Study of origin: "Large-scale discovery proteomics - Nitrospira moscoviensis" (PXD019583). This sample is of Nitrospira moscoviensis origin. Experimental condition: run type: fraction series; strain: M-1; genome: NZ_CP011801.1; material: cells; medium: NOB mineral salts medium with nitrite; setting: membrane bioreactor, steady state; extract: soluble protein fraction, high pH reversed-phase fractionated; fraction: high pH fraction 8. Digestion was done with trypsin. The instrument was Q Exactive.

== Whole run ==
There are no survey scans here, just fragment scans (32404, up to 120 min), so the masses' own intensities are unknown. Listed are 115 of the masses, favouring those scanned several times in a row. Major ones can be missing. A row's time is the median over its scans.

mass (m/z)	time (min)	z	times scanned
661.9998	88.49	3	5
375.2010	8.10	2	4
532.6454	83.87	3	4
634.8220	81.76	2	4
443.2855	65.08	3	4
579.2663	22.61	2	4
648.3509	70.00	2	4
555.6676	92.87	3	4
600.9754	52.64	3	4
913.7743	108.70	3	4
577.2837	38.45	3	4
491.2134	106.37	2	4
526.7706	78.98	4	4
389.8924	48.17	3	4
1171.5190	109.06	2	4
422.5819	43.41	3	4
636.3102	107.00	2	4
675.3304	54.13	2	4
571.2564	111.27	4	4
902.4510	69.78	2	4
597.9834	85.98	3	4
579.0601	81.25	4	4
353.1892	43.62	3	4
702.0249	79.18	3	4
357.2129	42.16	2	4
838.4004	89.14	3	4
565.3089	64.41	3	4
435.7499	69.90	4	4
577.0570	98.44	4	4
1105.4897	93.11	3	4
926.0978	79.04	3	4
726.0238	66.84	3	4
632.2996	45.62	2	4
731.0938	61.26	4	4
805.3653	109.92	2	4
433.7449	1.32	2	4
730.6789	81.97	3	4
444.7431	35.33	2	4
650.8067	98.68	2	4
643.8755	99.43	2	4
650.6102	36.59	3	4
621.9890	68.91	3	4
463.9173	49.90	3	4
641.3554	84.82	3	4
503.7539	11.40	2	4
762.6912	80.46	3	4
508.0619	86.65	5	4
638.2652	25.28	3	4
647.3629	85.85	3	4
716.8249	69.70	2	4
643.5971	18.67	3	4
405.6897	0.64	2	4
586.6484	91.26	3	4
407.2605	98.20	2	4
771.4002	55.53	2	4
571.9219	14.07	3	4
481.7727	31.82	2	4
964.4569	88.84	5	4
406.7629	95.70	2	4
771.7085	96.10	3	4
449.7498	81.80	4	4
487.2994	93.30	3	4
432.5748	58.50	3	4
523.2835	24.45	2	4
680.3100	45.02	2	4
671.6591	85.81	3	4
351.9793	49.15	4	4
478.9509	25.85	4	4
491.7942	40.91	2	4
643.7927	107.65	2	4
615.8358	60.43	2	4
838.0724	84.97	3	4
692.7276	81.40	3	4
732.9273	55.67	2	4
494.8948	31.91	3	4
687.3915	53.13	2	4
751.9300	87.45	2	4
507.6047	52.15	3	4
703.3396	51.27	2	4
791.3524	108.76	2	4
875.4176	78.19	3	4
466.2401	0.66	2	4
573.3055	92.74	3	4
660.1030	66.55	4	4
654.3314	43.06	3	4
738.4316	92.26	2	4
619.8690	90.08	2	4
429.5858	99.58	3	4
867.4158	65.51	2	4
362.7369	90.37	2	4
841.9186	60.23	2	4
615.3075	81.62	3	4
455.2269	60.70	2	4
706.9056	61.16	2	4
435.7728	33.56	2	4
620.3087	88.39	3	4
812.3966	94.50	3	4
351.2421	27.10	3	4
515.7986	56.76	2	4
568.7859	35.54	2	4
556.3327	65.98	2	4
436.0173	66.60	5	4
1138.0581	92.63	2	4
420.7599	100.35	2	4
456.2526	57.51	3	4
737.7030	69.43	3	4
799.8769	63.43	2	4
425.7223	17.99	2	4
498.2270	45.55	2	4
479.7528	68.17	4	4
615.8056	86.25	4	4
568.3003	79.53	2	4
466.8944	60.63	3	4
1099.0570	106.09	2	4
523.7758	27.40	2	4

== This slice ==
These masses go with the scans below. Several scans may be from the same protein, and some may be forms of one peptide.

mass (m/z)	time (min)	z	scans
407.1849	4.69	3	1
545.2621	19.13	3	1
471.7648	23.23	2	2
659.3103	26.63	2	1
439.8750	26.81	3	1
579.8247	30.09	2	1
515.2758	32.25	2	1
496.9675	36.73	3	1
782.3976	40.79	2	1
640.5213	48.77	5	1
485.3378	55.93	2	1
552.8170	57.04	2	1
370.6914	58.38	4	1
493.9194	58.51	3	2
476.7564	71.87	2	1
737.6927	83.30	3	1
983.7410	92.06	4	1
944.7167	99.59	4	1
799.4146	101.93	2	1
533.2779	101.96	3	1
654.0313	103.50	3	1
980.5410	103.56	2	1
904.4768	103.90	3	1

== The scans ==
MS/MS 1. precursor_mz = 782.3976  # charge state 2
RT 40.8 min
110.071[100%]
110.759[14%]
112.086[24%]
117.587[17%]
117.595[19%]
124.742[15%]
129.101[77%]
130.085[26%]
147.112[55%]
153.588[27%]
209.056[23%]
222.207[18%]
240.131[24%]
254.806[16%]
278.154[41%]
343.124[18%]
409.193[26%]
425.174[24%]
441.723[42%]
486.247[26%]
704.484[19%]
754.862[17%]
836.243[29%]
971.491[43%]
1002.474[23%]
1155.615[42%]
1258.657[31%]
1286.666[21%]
Ions assigned:
147.112 → y1 +K
278.154 → y2 +M
409.193 → y3 +M
971.491 → b10
486.247 → b10^2
1155.615 → b12 +LA
1286.666 → b13 +M
129.101 → y1-H2O
130.085 → y1-NH3
441.723 → b9-H2O^2
1258.657 → a13
112.086 → imm R-NH3
Assignment: RIEAQTGSGALAMMK (probable, 90%)

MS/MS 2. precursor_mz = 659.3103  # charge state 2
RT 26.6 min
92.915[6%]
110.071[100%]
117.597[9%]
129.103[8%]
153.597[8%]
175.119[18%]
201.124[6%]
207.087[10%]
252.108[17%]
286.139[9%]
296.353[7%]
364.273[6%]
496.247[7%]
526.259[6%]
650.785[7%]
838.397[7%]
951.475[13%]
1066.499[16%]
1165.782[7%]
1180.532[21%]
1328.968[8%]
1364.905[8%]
Ions assigned:
175.119 → y1 +R
496.247 → y4 +GYT
838.397 → y7 +ENV
951.475 → y8 +L
1066.499 → y9 +D
1180.532 → y10 +N
252.108 → b2 +HN
650.785 → parent-NH3^2
110.071 → imm H
Assignment: HNDLENVGYTR (secure, 99%)

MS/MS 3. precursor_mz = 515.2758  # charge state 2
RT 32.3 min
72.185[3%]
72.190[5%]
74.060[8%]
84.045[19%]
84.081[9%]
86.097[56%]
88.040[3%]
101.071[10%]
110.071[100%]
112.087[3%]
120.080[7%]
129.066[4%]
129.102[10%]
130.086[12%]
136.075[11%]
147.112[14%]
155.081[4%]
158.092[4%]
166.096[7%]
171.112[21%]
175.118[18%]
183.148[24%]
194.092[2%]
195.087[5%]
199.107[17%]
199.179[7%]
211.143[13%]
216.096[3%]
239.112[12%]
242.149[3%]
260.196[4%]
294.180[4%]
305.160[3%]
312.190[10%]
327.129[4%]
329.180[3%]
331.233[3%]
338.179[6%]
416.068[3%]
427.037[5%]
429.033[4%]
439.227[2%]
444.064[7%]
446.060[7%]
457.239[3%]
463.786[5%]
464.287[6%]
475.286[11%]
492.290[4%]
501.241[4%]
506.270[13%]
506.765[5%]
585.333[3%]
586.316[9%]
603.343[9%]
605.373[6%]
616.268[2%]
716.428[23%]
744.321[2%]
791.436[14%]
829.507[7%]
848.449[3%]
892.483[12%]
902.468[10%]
Ions assigned:
175.118 → y1 +R
492.290 → y4 +GLF
605.373 → y5 +I
791.436 → y7 +GE
892.483 → y8 +T
239.112 → b2 +HT
158.092 → y1-NH3
305.160 → y2-NH3
506.270 → parent-H2O^2
506.765 → parent-NH3^2
171.112 → IG internal
74.060 → imm T
84.045 → imm E-H2O
86.097 → imm L/I
110.071 → imm H
112.087 → imm R-NH3
120.080 → imm F
Assignment: HTGEIGLFR (secure, 99%)
Further peaks fit a co-eluting peptide: TPIIQGSALK (2+), giving y1 147.112, b2 199.107, y2 260.196, b3 312.190, y3 331.233, y5 475.286, y6 603.343, y7 716.428, y8 829.507

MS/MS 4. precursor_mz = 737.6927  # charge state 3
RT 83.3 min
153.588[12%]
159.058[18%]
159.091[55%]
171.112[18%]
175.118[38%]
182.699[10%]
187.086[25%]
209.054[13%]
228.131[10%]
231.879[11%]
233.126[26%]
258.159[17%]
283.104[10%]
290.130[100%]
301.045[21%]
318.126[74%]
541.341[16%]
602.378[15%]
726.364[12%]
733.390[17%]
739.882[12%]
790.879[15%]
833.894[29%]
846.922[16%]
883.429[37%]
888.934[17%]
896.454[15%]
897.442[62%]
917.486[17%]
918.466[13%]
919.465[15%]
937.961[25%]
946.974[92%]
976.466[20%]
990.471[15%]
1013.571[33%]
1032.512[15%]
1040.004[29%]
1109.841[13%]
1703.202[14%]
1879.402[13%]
Ions assigned:
602.378 → y4
917.486 → y7 +EAD
1032.512 → y8 +D
846.922 → y13^2
897.442 → y14^2 +T
946.974 → y15^2 +V
1040.004 → y16^2 +W
318.126 → b2 +MW
888.934 → y14-NH3^2
937.961 → y15-H2O^2
290.130 → a2
159.091 → imm W
Assignment: MWVTIFREDDEADRLWK with an M+1 precursor (probable, 90%)

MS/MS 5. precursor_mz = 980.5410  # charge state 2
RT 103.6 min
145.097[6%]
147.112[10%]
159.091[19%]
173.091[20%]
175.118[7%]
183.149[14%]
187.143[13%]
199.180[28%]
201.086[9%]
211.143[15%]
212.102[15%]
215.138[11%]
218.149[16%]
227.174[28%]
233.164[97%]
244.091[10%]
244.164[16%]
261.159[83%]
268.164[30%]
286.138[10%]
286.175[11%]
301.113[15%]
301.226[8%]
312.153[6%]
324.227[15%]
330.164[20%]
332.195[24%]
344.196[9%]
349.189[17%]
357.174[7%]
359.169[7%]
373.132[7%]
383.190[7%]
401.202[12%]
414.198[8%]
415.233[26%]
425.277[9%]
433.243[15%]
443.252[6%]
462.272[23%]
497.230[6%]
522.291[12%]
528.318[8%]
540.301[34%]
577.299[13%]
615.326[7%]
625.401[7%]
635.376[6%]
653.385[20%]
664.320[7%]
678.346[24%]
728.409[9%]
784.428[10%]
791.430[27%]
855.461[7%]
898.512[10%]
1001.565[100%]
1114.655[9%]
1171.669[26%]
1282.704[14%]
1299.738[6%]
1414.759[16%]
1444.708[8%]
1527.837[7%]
Ions assigned:
147.112 → y1 +K
218.149 → y2 +A
349.189 → y3 +M
462.272 → y4 +L
577.299 → y5 +D
678.346 → y6 +T
791.430 → y7 +L
1001.565 → y9 +PI
1114.655 → y10 +L
1171.669 → y11 +G
1299.738 → y12 +Q
1414.759 → y13 +D
1527.837 → y14 +L
261.159 → b2 +FI
332.195 → b3 +A
433.243 → b4 +T
1282.704 → y12-NH3
415.233 → b4-H2O
528.318 → b5-H2O
233.164 → a2
145.097 → AT-CO internal
173.091 → AT internal
183.149 → LP-CO internal
187.143 → TL-CO internal
199.180 → IL-CO internal
211.143 → LP internal
215.138 → TL internal
227.174 → IL internal
244.091 → DQ internal
268.164 → GLP internal
286.175 → IAT internal
301.113 → DQG internal
312.153 → TLD-H2O internal
324.227 → LPI internal
330.164 → TLD internal
357.174 → LDQ internal
401.202 → ATLD internal
414.198 → LDQG internal
540.301 → PILTD internal
653.385 → PILTDL internal
Assignment: FIATLDQGLPILTDLMAK (secure, 99%)
Further peaks fit a co-eluting peptide: LGDEAPNFTAETTEGTINFHEWLGNSWGILFSHPK (4+), giving y2 244.164, b3 286.138, y5 615.326, y6 728.409, y8 898.512

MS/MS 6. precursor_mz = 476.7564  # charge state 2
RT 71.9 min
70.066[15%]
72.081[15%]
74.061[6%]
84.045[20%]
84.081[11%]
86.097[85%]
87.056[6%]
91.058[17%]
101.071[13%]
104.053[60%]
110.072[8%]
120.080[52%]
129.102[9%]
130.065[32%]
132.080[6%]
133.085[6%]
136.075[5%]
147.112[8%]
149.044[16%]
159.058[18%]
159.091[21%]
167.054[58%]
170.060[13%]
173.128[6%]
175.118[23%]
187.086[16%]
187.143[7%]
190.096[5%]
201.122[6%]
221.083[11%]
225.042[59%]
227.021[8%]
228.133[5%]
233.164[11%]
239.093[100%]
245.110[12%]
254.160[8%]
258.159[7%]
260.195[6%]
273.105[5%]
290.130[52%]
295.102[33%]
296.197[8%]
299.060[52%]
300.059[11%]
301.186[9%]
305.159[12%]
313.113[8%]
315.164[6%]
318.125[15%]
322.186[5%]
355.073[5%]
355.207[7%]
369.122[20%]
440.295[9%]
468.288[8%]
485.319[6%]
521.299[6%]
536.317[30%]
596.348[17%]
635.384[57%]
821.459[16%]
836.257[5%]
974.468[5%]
Ions assigned:
175.118 → y1 +R
322.186 → y2 +F
536.317 → y4 +TI
635.384 → y5 +V
821.459 → y6 +W
318.125 → b2 +MW
305.159 → y2-NH3
290.130 → a2
72.081 → imm V
74.061 → imm T
86.097 → imm L/I
104.053 → imm M
120.080 → imm F
159.091 → imm W
Assignment: MWVTIFR (secure, 99%)

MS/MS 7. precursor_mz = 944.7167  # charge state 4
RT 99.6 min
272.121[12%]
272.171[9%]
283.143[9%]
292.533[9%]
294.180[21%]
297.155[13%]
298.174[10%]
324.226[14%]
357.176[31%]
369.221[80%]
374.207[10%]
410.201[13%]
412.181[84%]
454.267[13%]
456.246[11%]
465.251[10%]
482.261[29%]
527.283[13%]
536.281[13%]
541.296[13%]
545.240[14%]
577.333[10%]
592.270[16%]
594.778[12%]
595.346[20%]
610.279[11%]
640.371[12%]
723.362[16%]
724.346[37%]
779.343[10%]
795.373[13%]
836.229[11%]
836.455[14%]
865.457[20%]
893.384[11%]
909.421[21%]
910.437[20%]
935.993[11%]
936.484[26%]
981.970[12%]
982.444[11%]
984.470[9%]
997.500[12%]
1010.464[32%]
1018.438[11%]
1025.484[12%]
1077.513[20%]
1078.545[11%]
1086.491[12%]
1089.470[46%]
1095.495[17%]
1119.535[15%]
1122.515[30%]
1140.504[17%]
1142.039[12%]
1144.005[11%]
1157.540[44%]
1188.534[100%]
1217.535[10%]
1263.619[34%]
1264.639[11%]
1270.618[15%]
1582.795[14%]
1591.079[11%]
Ions assigned:
294.180 → y2 +FK
536.281 → y4 +NQ
724.346 → y6 +GM
795.373 → y7 +A
909.421 → y8 +N
1010.464 → y9 +T
1157.540 → y10 +F
1270.618 → y11 +L
1018.438 → b8
1089.470 → b9 +A
545.240 → b9^2
1188.534 → b10 +V
594.778 → b10^2
1140.504 → y10-NH3
283.143 → a2
412.181 → a3
272.121 → PSS internal
297.155 → PQA internal
298.174 → SPL internal
324.226 → PLI internal
482.261 → PSSPL internal
595.346 → PSSPLI internal
610.279 → PQADPT internal
Assignment: YFEQQGHQAVPSSPLIPQADPTLLFTNAGMNQFK with an M+1 precursor (probable, 85%); something unlisted (outside chance, 15%)

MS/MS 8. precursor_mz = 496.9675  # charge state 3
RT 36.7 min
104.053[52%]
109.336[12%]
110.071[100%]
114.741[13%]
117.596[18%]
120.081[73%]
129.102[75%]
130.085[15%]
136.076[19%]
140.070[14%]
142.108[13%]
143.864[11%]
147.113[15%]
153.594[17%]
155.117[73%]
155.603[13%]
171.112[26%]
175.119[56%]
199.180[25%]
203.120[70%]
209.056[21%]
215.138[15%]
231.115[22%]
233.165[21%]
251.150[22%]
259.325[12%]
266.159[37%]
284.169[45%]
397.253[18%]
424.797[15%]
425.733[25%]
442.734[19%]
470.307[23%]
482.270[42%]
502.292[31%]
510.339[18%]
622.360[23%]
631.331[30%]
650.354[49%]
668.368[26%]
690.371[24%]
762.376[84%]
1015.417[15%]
Ions assigned:
147.113 → y1 +K
284.169 → y2 +H
397.253 → y3 +L
510.339 → y4 +I
668.368 → b6
129.102 → y1-H2O
130.085 → y1-NH3
266.159 → y2-H2O
482.270 → b4-H2O
650.354 → b6-H2O
110.071 → imm H
Assignment: ETIRPAPTLILHK (probable, 90%)

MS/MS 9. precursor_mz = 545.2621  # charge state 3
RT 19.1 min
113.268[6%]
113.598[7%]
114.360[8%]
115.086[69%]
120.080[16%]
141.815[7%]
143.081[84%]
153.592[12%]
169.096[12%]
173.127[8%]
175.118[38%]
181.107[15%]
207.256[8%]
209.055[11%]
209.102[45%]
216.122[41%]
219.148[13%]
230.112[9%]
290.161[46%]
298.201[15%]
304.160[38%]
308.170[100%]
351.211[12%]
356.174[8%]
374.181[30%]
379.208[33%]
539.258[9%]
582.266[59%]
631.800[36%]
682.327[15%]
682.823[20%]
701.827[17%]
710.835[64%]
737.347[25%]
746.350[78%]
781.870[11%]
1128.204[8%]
Ions assigned:
175.118 → y1 +R
304.160 → y2 +E
582.266 → y10^2
631.800 → y11^2 +V
682.327 → y12^2 +T
710.835 → y13^2 +G
746.350 → y14^2 +A
781.870 → y15^2 +A
143.081 → b2 +AA
701.827 → y13-H2O^2
737.347 → y14-H2O^2
115.086 → a2
539.258 → parent-H2O^3
230.112 → AGT internal
682.823 → y12^2 M+1
Assignment: AAAGTVSEATRGEEER (secure, 99%)

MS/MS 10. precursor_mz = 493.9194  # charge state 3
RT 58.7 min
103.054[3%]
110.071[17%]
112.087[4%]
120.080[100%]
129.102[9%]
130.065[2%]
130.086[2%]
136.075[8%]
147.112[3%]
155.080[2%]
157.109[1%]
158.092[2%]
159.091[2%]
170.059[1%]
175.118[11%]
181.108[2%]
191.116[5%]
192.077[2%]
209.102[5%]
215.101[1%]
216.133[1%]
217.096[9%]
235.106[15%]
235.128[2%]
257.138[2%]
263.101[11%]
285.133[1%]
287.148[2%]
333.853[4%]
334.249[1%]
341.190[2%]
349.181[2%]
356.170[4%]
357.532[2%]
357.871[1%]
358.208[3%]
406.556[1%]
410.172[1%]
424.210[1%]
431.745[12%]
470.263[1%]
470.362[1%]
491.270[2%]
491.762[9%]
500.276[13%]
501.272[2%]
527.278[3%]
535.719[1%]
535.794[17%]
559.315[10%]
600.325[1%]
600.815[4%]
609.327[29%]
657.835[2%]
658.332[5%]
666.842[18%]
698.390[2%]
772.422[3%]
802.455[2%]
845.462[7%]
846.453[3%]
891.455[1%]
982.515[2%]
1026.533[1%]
Ions assigned:
175.118 → y1 +R
349.181 → y3 +SS
559.315 → y5 +PL
358.208 → y6^2 +R
431.745 → y7^2 +F
500.276 → y8^2 +H
535.794 → y9^2 +A
357.532 → y9^3
609.327 → y10^2 +F
406.556 → y10^3
666.842 → y11^2 +D
263.101 → b2 +FD
410.172 → b3 +F
157.109 → y1-H2O
158.092 → y1-NH3
698.390 → y6-NH3
845.462 → y7-NH3
982.515 → y8-NH3
491.270 → y8-H2O^2
491.762 → y8-NH3^2
527.278 → y9-NH3^2
600.325 → y10-H2O^2
600.815 → y10-NH3^2
657.835 → y11-H2O^2
658.332 → y11-NH3^2
235.106 → a2
181.108 → AH-CO internal
209.102 → AH internal
257.138 → HF-CO internal
285.133 → HF internal
356.170 → FAH internal
110.071 → imm H
112.087 → imm R-NH3
120.080 → imm F
Assignment: FDFAHFRPLSSR (secure, 99%)

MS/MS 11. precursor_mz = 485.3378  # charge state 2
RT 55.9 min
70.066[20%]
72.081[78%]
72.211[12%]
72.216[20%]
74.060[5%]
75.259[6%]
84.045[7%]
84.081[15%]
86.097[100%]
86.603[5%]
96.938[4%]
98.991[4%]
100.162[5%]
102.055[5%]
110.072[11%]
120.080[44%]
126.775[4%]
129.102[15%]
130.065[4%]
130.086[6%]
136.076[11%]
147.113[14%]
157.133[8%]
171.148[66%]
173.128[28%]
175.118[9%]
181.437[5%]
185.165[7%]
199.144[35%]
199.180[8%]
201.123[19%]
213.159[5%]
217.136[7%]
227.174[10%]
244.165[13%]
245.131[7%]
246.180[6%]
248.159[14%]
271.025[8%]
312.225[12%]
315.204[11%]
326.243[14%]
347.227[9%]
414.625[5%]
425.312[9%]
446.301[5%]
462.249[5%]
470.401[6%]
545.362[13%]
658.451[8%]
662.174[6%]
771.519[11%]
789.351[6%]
Ions assigned:
147.113 → y1 +K
248.159 → y2 +T
347.227 → y3 +V
446.301 → y4 +V
545.362 → y5 +V
658.451 → y6 +L
771.519 → y7 +L
199.144 → b2 +VV
312.225 → b3 +L
425.312 → b4 +L
129.102 → y1-H2O
130.086 → y1-NH3
171.148 → a2
173.128 → VT-CO internal
185.165 → VL-CO internal
199.180 → LL-CO internal
201.123 → VT internal
213.159 → VL internal
227.174 → LL internal
326.243 → VLL internal
72.081 → imm V
74.060 → imm T
84.081 → imm K-NH3
86.097 → imm L/I
Assignment: VVLLVVVTK (secure, 99%)

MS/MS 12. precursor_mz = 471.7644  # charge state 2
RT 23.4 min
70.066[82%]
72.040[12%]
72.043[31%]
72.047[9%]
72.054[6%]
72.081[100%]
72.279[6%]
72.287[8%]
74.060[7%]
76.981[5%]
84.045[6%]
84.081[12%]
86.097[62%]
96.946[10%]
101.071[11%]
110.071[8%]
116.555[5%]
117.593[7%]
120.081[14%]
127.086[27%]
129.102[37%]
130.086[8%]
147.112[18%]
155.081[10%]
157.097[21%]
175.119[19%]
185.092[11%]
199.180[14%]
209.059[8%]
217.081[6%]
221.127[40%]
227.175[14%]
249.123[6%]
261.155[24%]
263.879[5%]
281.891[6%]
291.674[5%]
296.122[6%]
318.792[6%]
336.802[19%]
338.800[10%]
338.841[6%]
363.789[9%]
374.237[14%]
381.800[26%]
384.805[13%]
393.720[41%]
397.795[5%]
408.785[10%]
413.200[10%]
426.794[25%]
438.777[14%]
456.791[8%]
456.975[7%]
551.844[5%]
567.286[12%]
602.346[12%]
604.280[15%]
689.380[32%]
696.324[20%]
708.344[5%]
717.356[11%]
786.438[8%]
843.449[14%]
Ions assigned:
147.112 → y1 +K
261.155 → y2 +N
374.237 → y3 +I
602.346 → y5 +EV
689.380 → y6 +S
786.438 → y7 +P
393.720 → y7^2
843.449 → y8 +G
157.097 → b2 +VG
130.086 → y1-NH3
129.102 → a2
127.086 → GP-CO internal
155.081 → GP internal
185.092 → PS internal
217.081 → SE internal
413.200 → PSEV internal
70.066 → imm P
72.081 → imm V
84.045 → imm E-H2O
84.081 → imm K-NH3
86.097 → imm L/I
Assignment: VGPSEVINK (secure, 99%)

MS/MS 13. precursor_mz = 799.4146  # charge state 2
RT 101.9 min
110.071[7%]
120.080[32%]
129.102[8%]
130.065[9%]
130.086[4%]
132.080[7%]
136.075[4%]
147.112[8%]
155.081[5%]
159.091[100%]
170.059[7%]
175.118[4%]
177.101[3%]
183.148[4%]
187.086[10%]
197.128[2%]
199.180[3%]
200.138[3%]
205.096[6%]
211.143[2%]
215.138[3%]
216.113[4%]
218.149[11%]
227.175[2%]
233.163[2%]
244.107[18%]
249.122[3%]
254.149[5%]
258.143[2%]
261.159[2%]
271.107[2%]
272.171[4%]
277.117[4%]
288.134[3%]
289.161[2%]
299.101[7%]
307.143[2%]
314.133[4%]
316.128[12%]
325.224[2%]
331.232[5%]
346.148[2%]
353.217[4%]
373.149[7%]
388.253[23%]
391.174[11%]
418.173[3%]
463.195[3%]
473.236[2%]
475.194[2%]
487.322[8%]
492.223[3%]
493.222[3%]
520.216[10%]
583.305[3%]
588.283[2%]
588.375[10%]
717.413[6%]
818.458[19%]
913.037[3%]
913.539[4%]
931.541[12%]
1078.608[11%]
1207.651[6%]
Ions assigned:
147.112 → y1 +K
218.149 → y2 +A
331.232 → y3 +L
388.253 → y4 +G
487.322 → y5 +V
717.413 → y7 +ET
818.458 → y8 +T
931.541 → y9 +L
1078.608 → y10 +F
1207.651 → y11 +E
205.096 → b2 +FG
391.174 → b3 +W
520.216 → b4 +E
129.102 → y1-H2O
130.086 → y1-NH3
200.138 → y2-H2O
913.539 → y9-H2O
187.086 → b2-H2O
177.101 → a2
492.223 → a4
197.128 → LT-H2O internal
215.138 → LT internal
216.113 → GW-CO internal
233.163 → FL-CO internal
244.107 → GW internal
249.122 → EF-CO internal
258.143 → TVG internal
261.159 → FL internal
277.117 → EF internal
288.134 → WE-CO internal
316.128 → WE internal
373.149 → GWE internal
463.195 → WEF internal
120.080 → imm F
159.091 → imm W
Assignment: FGWEFLTETVGLAK (secure, 99%)

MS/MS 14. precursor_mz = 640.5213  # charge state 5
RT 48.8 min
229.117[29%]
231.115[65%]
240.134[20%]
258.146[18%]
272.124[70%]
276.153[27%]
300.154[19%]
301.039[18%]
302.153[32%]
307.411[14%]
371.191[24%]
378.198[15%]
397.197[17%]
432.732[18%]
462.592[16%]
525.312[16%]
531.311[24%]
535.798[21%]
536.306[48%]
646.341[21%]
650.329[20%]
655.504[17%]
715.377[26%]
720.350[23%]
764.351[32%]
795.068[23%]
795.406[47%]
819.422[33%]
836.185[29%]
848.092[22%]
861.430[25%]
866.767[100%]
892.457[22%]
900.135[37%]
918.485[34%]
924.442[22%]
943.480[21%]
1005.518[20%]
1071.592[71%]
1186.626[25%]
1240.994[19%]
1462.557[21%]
Ions assigned:
276.153 → y2 +EK
531.311 → y5 +AAL
646.341 → y6 +D
1071.592 → y10
536.306 → y10^2
1186.626 → y11 +D
795.068 → y24^3
866.767 → y27^3 +GGT
231.115 → b2 +VM
302.153 → b3 +A
258.146 → y2-H2O
272.124 → AAE internal
300.154 → AEV internal
371.191 → AAEV internal
795.406 → y24^3 M+1
Assignment: VMAAEVGGTGGGRPEMAQAGGKDPSKLDAALEK (probable, 90%)

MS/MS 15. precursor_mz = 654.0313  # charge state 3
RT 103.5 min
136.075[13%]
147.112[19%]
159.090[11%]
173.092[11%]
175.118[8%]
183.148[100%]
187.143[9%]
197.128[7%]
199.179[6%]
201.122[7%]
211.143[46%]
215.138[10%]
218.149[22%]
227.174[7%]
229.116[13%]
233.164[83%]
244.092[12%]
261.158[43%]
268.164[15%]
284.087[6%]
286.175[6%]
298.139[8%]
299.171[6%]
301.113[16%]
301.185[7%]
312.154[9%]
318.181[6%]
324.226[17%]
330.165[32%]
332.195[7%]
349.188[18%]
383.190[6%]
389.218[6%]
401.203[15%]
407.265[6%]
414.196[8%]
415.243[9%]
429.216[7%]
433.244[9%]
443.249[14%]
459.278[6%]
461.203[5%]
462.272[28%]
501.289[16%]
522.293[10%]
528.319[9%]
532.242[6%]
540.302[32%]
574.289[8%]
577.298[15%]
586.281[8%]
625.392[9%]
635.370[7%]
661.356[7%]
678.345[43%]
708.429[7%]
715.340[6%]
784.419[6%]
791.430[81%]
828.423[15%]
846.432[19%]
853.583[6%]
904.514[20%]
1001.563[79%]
Same neutral mass as scan 5, in a different charge state and at about the same time. Recurring here: scan 5's y1, y2, y3, y4, y5, y6, y7 and y9.
Ions assigned:
147.112 → y1 +K
218.149 → y2 +A
349.188 → y3 +M
462.272 → y4 +L
577.298 → y5 +D
678.345 → y6 +T
791.430 → y7 +L
904.514 → y8 +I
1001.563 → y9 +P
501.289 → y9^2
261.158 → b2 +FI
332.195 → b3 +A
433.244 → b4 +T
661.356 → b6 +LD
846.432 → b8 +QG
201.122 → y2-NH3
528.319 → b5-H2O
828.423 → b8-H2O
233.164 → a2
173.092 → AT internal
183.148 → LP-CO internal
187.143 → TL-CO internal
197.128 → TL-H2O internal
199.179 → IL-CO internal
211.143 → LP internal
215.138 → TL internal
227.174 → IL internal
229.116 → LD internal
244.092 → DQ internal
268.164 → GLP internal
286.175 → IAT internal
299.171 → QGL internal
301.113 → DQG internal
312.154 → TLD-H2O internal
324.226 → LPI internal
330.165 → TLD internal
401.203 → ATLD internal
414.196 → LDQG internal
443.249 → ILTD internal
461.203 → TDLM internal
540.302 → PILTD internal
Assignment: FIATLDQGLPILTDLMAK (secure, 99%)

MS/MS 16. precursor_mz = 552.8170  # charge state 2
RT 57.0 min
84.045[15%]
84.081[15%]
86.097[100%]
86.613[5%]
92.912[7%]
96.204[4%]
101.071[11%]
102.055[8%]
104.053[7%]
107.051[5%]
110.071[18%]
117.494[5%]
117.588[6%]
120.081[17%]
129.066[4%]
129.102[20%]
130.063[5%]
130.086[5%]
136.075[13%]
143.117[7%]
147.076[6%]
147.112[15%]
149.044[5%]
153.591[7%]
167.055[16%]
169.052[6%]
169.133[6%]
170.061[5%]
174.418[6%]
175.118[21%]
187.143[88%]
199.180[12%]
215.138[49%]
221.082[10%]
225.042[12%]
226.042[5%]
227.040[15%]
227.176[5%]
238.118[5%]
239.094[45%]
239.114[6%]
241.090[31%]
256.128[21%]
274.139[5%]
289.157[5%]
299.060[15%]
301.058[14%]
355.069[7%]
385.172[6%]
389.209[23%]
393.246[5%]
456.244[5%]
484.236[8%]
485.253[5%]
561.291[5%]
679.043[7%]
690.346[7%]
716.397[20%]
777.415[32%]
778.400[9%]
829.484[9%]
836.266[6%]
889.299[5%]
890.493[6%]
Ions assigned:
147.112 → y1 +K
393.246 → y3 +VF
777.415 → y7
389.209 → y7^2
890.493 → y8 +L
215.138 → b2 +TI
129.102 → y1-H2O
130.086 → y1-NH3
187.143 → a2
238.118 → PGT-H2O internal
256.128 → PGT internal
385.172 → PGTE internal
484.236 → PGTEV internal
84.045 → imm E-H2O
84.081 → imm K-NH3
86.097 → imm L/I
102.055 → imm E
120.081 → imm F
Assignment: TILPGTEVFK (probable, 90%)

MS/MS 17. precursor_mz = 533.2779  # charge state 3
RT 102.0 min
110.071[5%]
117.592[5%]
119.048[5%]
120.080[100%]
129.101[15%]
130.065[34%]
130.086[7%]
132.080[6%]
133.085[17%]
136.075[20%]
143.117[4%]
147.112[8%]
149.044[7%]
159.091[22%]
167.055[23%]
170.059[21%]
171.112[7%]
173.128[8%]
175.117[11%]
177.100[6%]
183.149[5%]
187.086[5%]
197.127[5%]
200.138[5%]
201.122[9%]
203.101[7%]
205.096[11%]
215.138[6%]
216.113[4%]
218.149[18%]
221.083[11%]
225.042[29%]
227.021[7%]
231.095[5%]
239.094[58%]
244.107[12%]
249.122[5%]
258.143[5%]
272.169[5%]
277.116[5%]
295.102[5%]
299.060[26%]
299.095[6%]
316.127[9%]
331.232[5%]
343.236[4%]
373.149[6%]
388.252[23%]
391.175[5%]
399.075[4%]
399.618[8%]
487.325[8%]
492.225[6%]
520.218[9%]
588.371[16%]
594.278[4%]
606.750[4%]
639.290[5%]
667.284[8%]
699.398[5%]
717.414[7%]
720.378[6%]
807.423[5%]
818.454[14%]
Same neutral mass as scan 13, in a different charge state and at about the same time. Recurring here: scan 13's b4, y1, y2, y3, y4, y5, y7 and y8.
Ions assigned:
147.112 → y1 +K
218.149 → y2 +A
331.232 → y3 +L
388.252 → y4 +G
487.325 → y5 +V
588.371 → y6 +T
717.414 → y7 +E
818.454 → y8 +T
205.096 → b2 +FG
391.175 → b3 +W
520.218 → b4 +E
667.284 → b5 +F
129.101 → y1-H2O
130.086 → y1-NH3
200.138 → y2-H2O
201.122 → y2-NH3
699.398 → y7-H2O
187.086 → b2-H2O
177.100 → a2
492.225 → a4
639.290 → a5
258.143 → TVG internal
373.149 → GWE internal
120.080 → imm F
159.091 → imm W
Assignment: FGWEFLTETVGLAK (secure, 99%)

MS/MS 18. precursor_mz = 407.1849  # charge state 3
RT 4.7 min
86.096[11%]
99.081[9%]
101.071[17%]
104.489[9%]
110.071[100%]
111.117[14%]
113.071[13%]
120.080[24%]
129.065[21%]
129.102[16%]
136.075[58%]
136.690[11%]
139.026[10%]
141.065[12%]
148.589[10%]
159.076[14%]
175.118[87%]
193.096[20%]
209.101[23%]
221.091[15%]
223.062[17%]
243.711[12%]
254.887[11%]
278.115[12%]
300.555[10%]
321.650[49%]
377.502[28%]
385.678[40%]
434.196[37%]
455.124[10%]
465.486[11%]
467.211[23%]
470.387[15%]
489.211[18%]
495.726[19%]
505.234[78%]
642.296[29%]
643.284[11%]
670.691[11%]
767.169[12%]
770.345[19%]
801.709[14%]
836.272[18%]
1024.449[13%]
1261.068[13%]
Ions assigned:
175.118 → y1 +R
434.196 → y4 +SGD
505.234 → y5 +A
642.296 → y6 +H
321.650 → y6^2
770.345 → y8 +GA
385.678 → y8^2
467.211 → y9^2 +Y
495.726 → y10^2 +G
129.065 → b2 +AG
489.211 → b6-H2O
101.071 → a2
141.065 → GT-H2O internal
159.076 → GT internal
193.096 → GY-CO internal
209.101 → AH internal
221.091 → GY internal
110.071 → imm H
136.075 → imm Y
Assignment: AGTGYGAHASGDR (secure, 99%)

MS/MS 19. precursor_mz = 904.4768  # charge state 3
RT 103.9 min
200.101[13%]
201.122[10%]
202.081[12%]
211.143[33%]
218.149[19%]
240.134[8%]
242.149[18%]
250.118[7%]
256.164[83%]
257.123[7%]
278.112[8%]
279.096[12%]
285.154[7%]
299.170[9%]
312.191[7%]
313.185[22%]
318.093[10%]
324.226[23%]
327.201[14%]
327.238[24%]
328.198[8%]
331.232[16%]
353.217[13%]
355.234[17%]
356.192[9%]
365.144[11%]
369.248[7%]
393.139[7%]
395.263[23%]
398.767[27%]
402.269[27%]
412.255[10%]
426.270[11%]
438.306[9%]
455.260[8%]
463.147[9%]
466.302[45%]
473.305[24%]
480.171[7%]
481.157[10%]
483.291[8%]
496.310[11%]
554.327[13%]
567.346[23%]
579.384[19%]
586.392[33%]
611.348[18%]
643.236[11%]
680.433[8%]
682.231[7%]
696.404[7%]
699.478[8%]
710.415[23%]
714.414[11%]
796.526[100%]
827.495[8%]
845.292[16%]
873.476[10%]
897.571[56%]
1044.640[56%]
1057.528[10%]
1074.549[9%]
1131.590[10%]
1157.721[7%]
Ions assigned:
218.149 → y2 +AK
331.232 → y3 +I
402.269 → y4 +A
473.305 → y5 +A
586.392 → y6 +L
699.478 → y7 +I
796.526 → y8 +P
398.767 → y8^2
897.571 → y9 +T
1044.640 → y10 +F
1157.721 → y11 +L
256.164 → b3 +LAA
355.234 → b4 +V
426.270 → b5 +A
554.327 → b6 +Q
611.348 → b7 +G
710.415 → b8 +V
873.476 → b9 +Y
1074.549 → b11 +SN
201.122 → y2-NH3
1057.528 → b11-NH3
327.238 → a4
200.101 → AQ internal
202.081 → SN internal
211.143 → PI internal
242.149 → AAV internal
250.118 → NY-CO internal
257.123 → AQG internal
278.112 → NY internal
279.096 → YD internal
285.154 → QGV internal
299.170 → VAQ internal
312.191 → TPI internal
313.185 → AAVA internal
318.093 → DSD internal
324.226 → PIL internal
327.201 → AAIA internal
356.192 → VAQG internal
365.144 → YSN internal
369.248 → ILAA internal
393.139 → NYD internal
395.263 → PILA internal
466.302 → PILAA internal
480.171 → SNYD internal
481.157 → YDSD internal
579.384 → PILAAI internal
Assignment: LAAVAQGVYSNYDSDLFTPILAAIAK (secure, 99%)

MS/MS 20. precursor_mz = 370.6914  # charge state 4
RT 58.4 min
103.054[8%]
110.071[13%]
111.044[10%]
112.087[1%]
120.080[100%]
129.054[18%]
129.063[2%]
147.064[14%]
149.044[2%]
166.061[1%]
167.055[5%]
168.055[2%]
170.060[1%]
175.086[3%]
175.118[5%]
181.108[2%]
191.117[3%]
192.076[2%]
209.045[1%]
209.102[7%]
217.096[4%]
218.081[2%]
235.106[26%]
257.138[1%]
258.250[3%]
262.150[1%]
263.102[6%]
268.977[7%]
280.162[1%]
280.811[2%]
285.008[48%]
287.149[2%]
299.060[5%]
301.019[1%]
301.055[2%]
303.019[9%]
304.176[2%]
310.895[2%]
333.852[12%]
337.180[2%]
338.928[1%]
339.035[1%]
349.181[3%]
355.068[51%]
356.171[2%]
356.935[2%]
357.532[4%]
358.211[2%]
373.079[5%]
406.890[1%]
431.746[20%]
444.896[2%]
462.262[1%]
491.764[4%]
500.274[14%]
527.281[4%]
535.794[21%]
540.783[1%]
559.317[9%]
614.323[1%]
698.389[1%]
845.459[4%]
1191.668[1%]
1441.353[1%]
The same neutral mass as scan 10, in a different charge state and at about the same time. Recurring here: that scan's y1, y3, y5, y6^2, y7^2, y8^2, y9^2 and y9^3.
Ions assigned:
175.118 → y1 +R
262.150 → y2 +S
349.181 → y3 +S
462.262 → y4 +L
559.317 → y5 +P
280.162 → y5^2
358.211 → y6^2 +R
431.746 → y7^2 +F
500.274 → y8^2 +H
333.852 → y8^3
535.794 → y9^2 +A
357.532 → y9^3
444.896 → y11^3 +DF
263.102 → b2 +FD
698.389 → y6-NH3
845.459 → y7-NH3
491.764 → y8-NH3^2
527.281 → y9-NH3^2
235.106 → a2
181.108 → AH-CO internal
209.102 → AH internal
304.176 → FR internal
356.171 → FAH internal
110.071 → imm H
112.087 → imm R-NH3
120.080 → imm F
Assignment: FDFAHFRPLSSR (secure, 99%)

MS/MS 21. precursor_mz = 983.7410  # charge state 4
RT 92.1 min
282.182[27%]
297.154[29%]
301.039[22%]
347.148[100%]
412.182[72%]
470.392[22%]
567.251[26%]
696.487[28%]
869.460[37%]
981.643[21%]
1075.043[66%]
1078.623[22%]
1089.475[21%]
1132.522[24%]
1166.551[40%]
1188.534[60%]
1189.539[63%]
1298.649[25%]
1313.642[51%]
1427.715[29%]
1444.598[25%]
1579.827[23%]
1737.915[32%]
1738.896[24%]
Ions assigned:
1313.642 → y11
1737.915 → y15
869.460 → y15^2
1075.043 → y19^2
1089.475 → b9
1188.534 → b10 +V
412.182 → a3
297.154 → PQA internal
1189.539 → b10 M+1
Assignment: YFEQQGHQAVPSSPLIPQADPTLLFTNAGMNQFKR with an M+1 precursor (uncertain, 60%); something unlisted (uncertain, 40%)

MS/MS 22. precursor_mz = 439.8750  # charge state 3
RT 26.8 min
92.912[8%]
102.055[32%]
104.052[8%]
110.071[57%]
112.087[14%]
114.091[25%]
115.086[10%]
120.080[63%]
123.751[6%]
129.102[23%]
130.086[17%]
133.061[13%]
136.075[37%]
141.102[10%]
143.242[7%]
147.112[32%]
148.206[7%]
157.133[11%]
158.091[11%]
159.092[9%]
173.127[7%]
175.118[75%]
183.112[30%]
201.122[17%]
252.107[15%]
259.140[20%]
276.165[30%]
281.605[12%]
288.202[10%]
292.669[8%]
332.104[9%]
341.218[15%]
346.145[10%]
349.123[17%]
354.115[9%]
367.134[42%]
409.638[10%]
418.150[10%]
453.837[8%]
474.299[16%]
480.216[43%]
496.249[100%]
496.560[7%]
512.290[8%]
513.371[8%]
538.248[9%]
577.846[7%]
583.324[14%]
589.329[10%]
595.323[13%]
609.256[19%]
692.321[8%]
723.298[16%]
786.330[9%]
The same neutral mass as scan 2, at another charge and at about the same time. The peaks in common include scan 2's b2, y1 and y4.
Ions assigned:
175.118 → y1 +R
276.165 → y2 +T
496.249 → y4 +GY
595.323 → y5 +V
252.107 → b2 +HN
367.134 → b3 +D
480.216 → b4 +L
609.256 → b5 +E
723.298 → b6 +N
158.091 → y1-NH3
259.140 → y2-NH3
692.321 → y6-NH3
349.123 → b3-H2O
102.055 → imm E
110.071 → imm H
112.087 → imm R-NH3
136.075 → imm Y
Assignment: HNDLENVGYTR (secure, 99%)

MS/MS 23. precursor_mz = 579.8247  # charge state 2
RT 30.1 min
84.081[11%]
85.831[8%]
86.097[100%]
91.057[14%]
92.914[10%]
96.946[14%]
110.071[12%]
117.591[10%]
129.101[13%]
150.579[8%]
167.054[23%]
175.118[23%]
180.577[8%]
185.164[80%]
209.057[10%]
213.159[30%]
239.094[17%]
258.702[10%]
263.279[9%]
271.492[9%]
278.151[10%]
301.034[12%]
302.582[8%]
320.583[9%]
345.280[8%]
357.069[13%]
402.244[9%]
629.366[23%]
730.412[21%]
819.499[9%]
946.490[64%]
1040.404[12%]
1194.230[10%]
Ions assigned:
175.118 → y1 +R
402.244 → y4 +AGV
629.366 → y7 +GVA
730.412 → y8 +T
946.490 → y10 +SE
213.159 → b2 +IV
185.164 → a2
86.097 → imm L/I
Assignment: IVSETGVAAGVR (probable, 90%)

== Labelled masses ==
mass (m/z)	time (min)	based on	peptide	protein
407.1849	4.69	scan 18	AGTGYGAHASGDR	alaS
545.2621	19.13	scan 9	AAAGTVSEATRGEEER	alaS
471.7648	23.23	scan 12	VGPSEVINK	alaS
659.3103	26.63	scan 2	HNDLENVGYTR	alaS
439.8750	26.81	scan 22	HNDLENVGYTR	alaS
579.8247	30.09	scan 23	IVSETGVAAGVR	alaS
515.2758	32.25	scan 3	HTGEIGLFR	alaS
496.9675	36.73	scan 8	ETIRPAPTLILHK	alaS
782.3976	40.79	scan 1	RIEAQTGSGALAMMK	alaS
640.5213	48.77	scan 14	VMAAEVGGTGGGRPEMAQAGGKDPSKLDAALEK	alaS
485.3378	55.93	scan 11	VVLLVVVTK	alaS
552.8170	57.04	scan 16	TILPGTEVFK	alaS
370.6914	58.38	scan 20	FDFAHFRPLSSR	alaS
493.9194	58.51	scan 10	FDFAHFRPLSSR	alaS
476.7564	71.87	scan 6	MWVTIFR	alaS
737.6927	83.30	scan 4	MWVTIFREDDEADRLWK with an M+1 precursor	alaS
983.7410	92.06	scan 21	YFEQQGHQAVPSSPLIPQADPTLLFTNAGMNQFKR with an M+1 precursor (uncertain)	alaS, if the peptide is right
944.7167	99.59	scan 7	YFEQQGHQAVPSSPLIPQADPTLLFTNAGMNQFK with an M+1 precursor	alaS
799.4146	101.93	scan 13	FGWEFLTETVGLAK	alaS
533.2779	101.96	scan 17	FGWEFLTETVGLAK	alaS
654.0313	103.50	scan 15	FIATLDQGLPILTDLMAK	alaS
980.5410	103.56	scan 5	FIATLDQGLPILTDLMAK	alaS
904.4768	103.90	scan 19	LAAVAQGVYSNYDSDLFTPILAAIAK	alaS

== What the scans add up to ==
- Scans 1, 2, 3, 4, 5, 6, 7, 8, 9, 10, 11, 12, 13, 14, 15, 16, 17, 18, 19, 20, 22 and 23: 18 peptides of Alanine--tRNA ligase (alaS, A0A0K2GD80). These scans cover residues 15-48, 75-85, 110-123, 126-142, 232-257, 259-271, 343-376, 383-392, 523-535, 597-608, 674-709, 724-732, 812-820 and 834-866 of its 877 residues. Scan 21 may belong here too.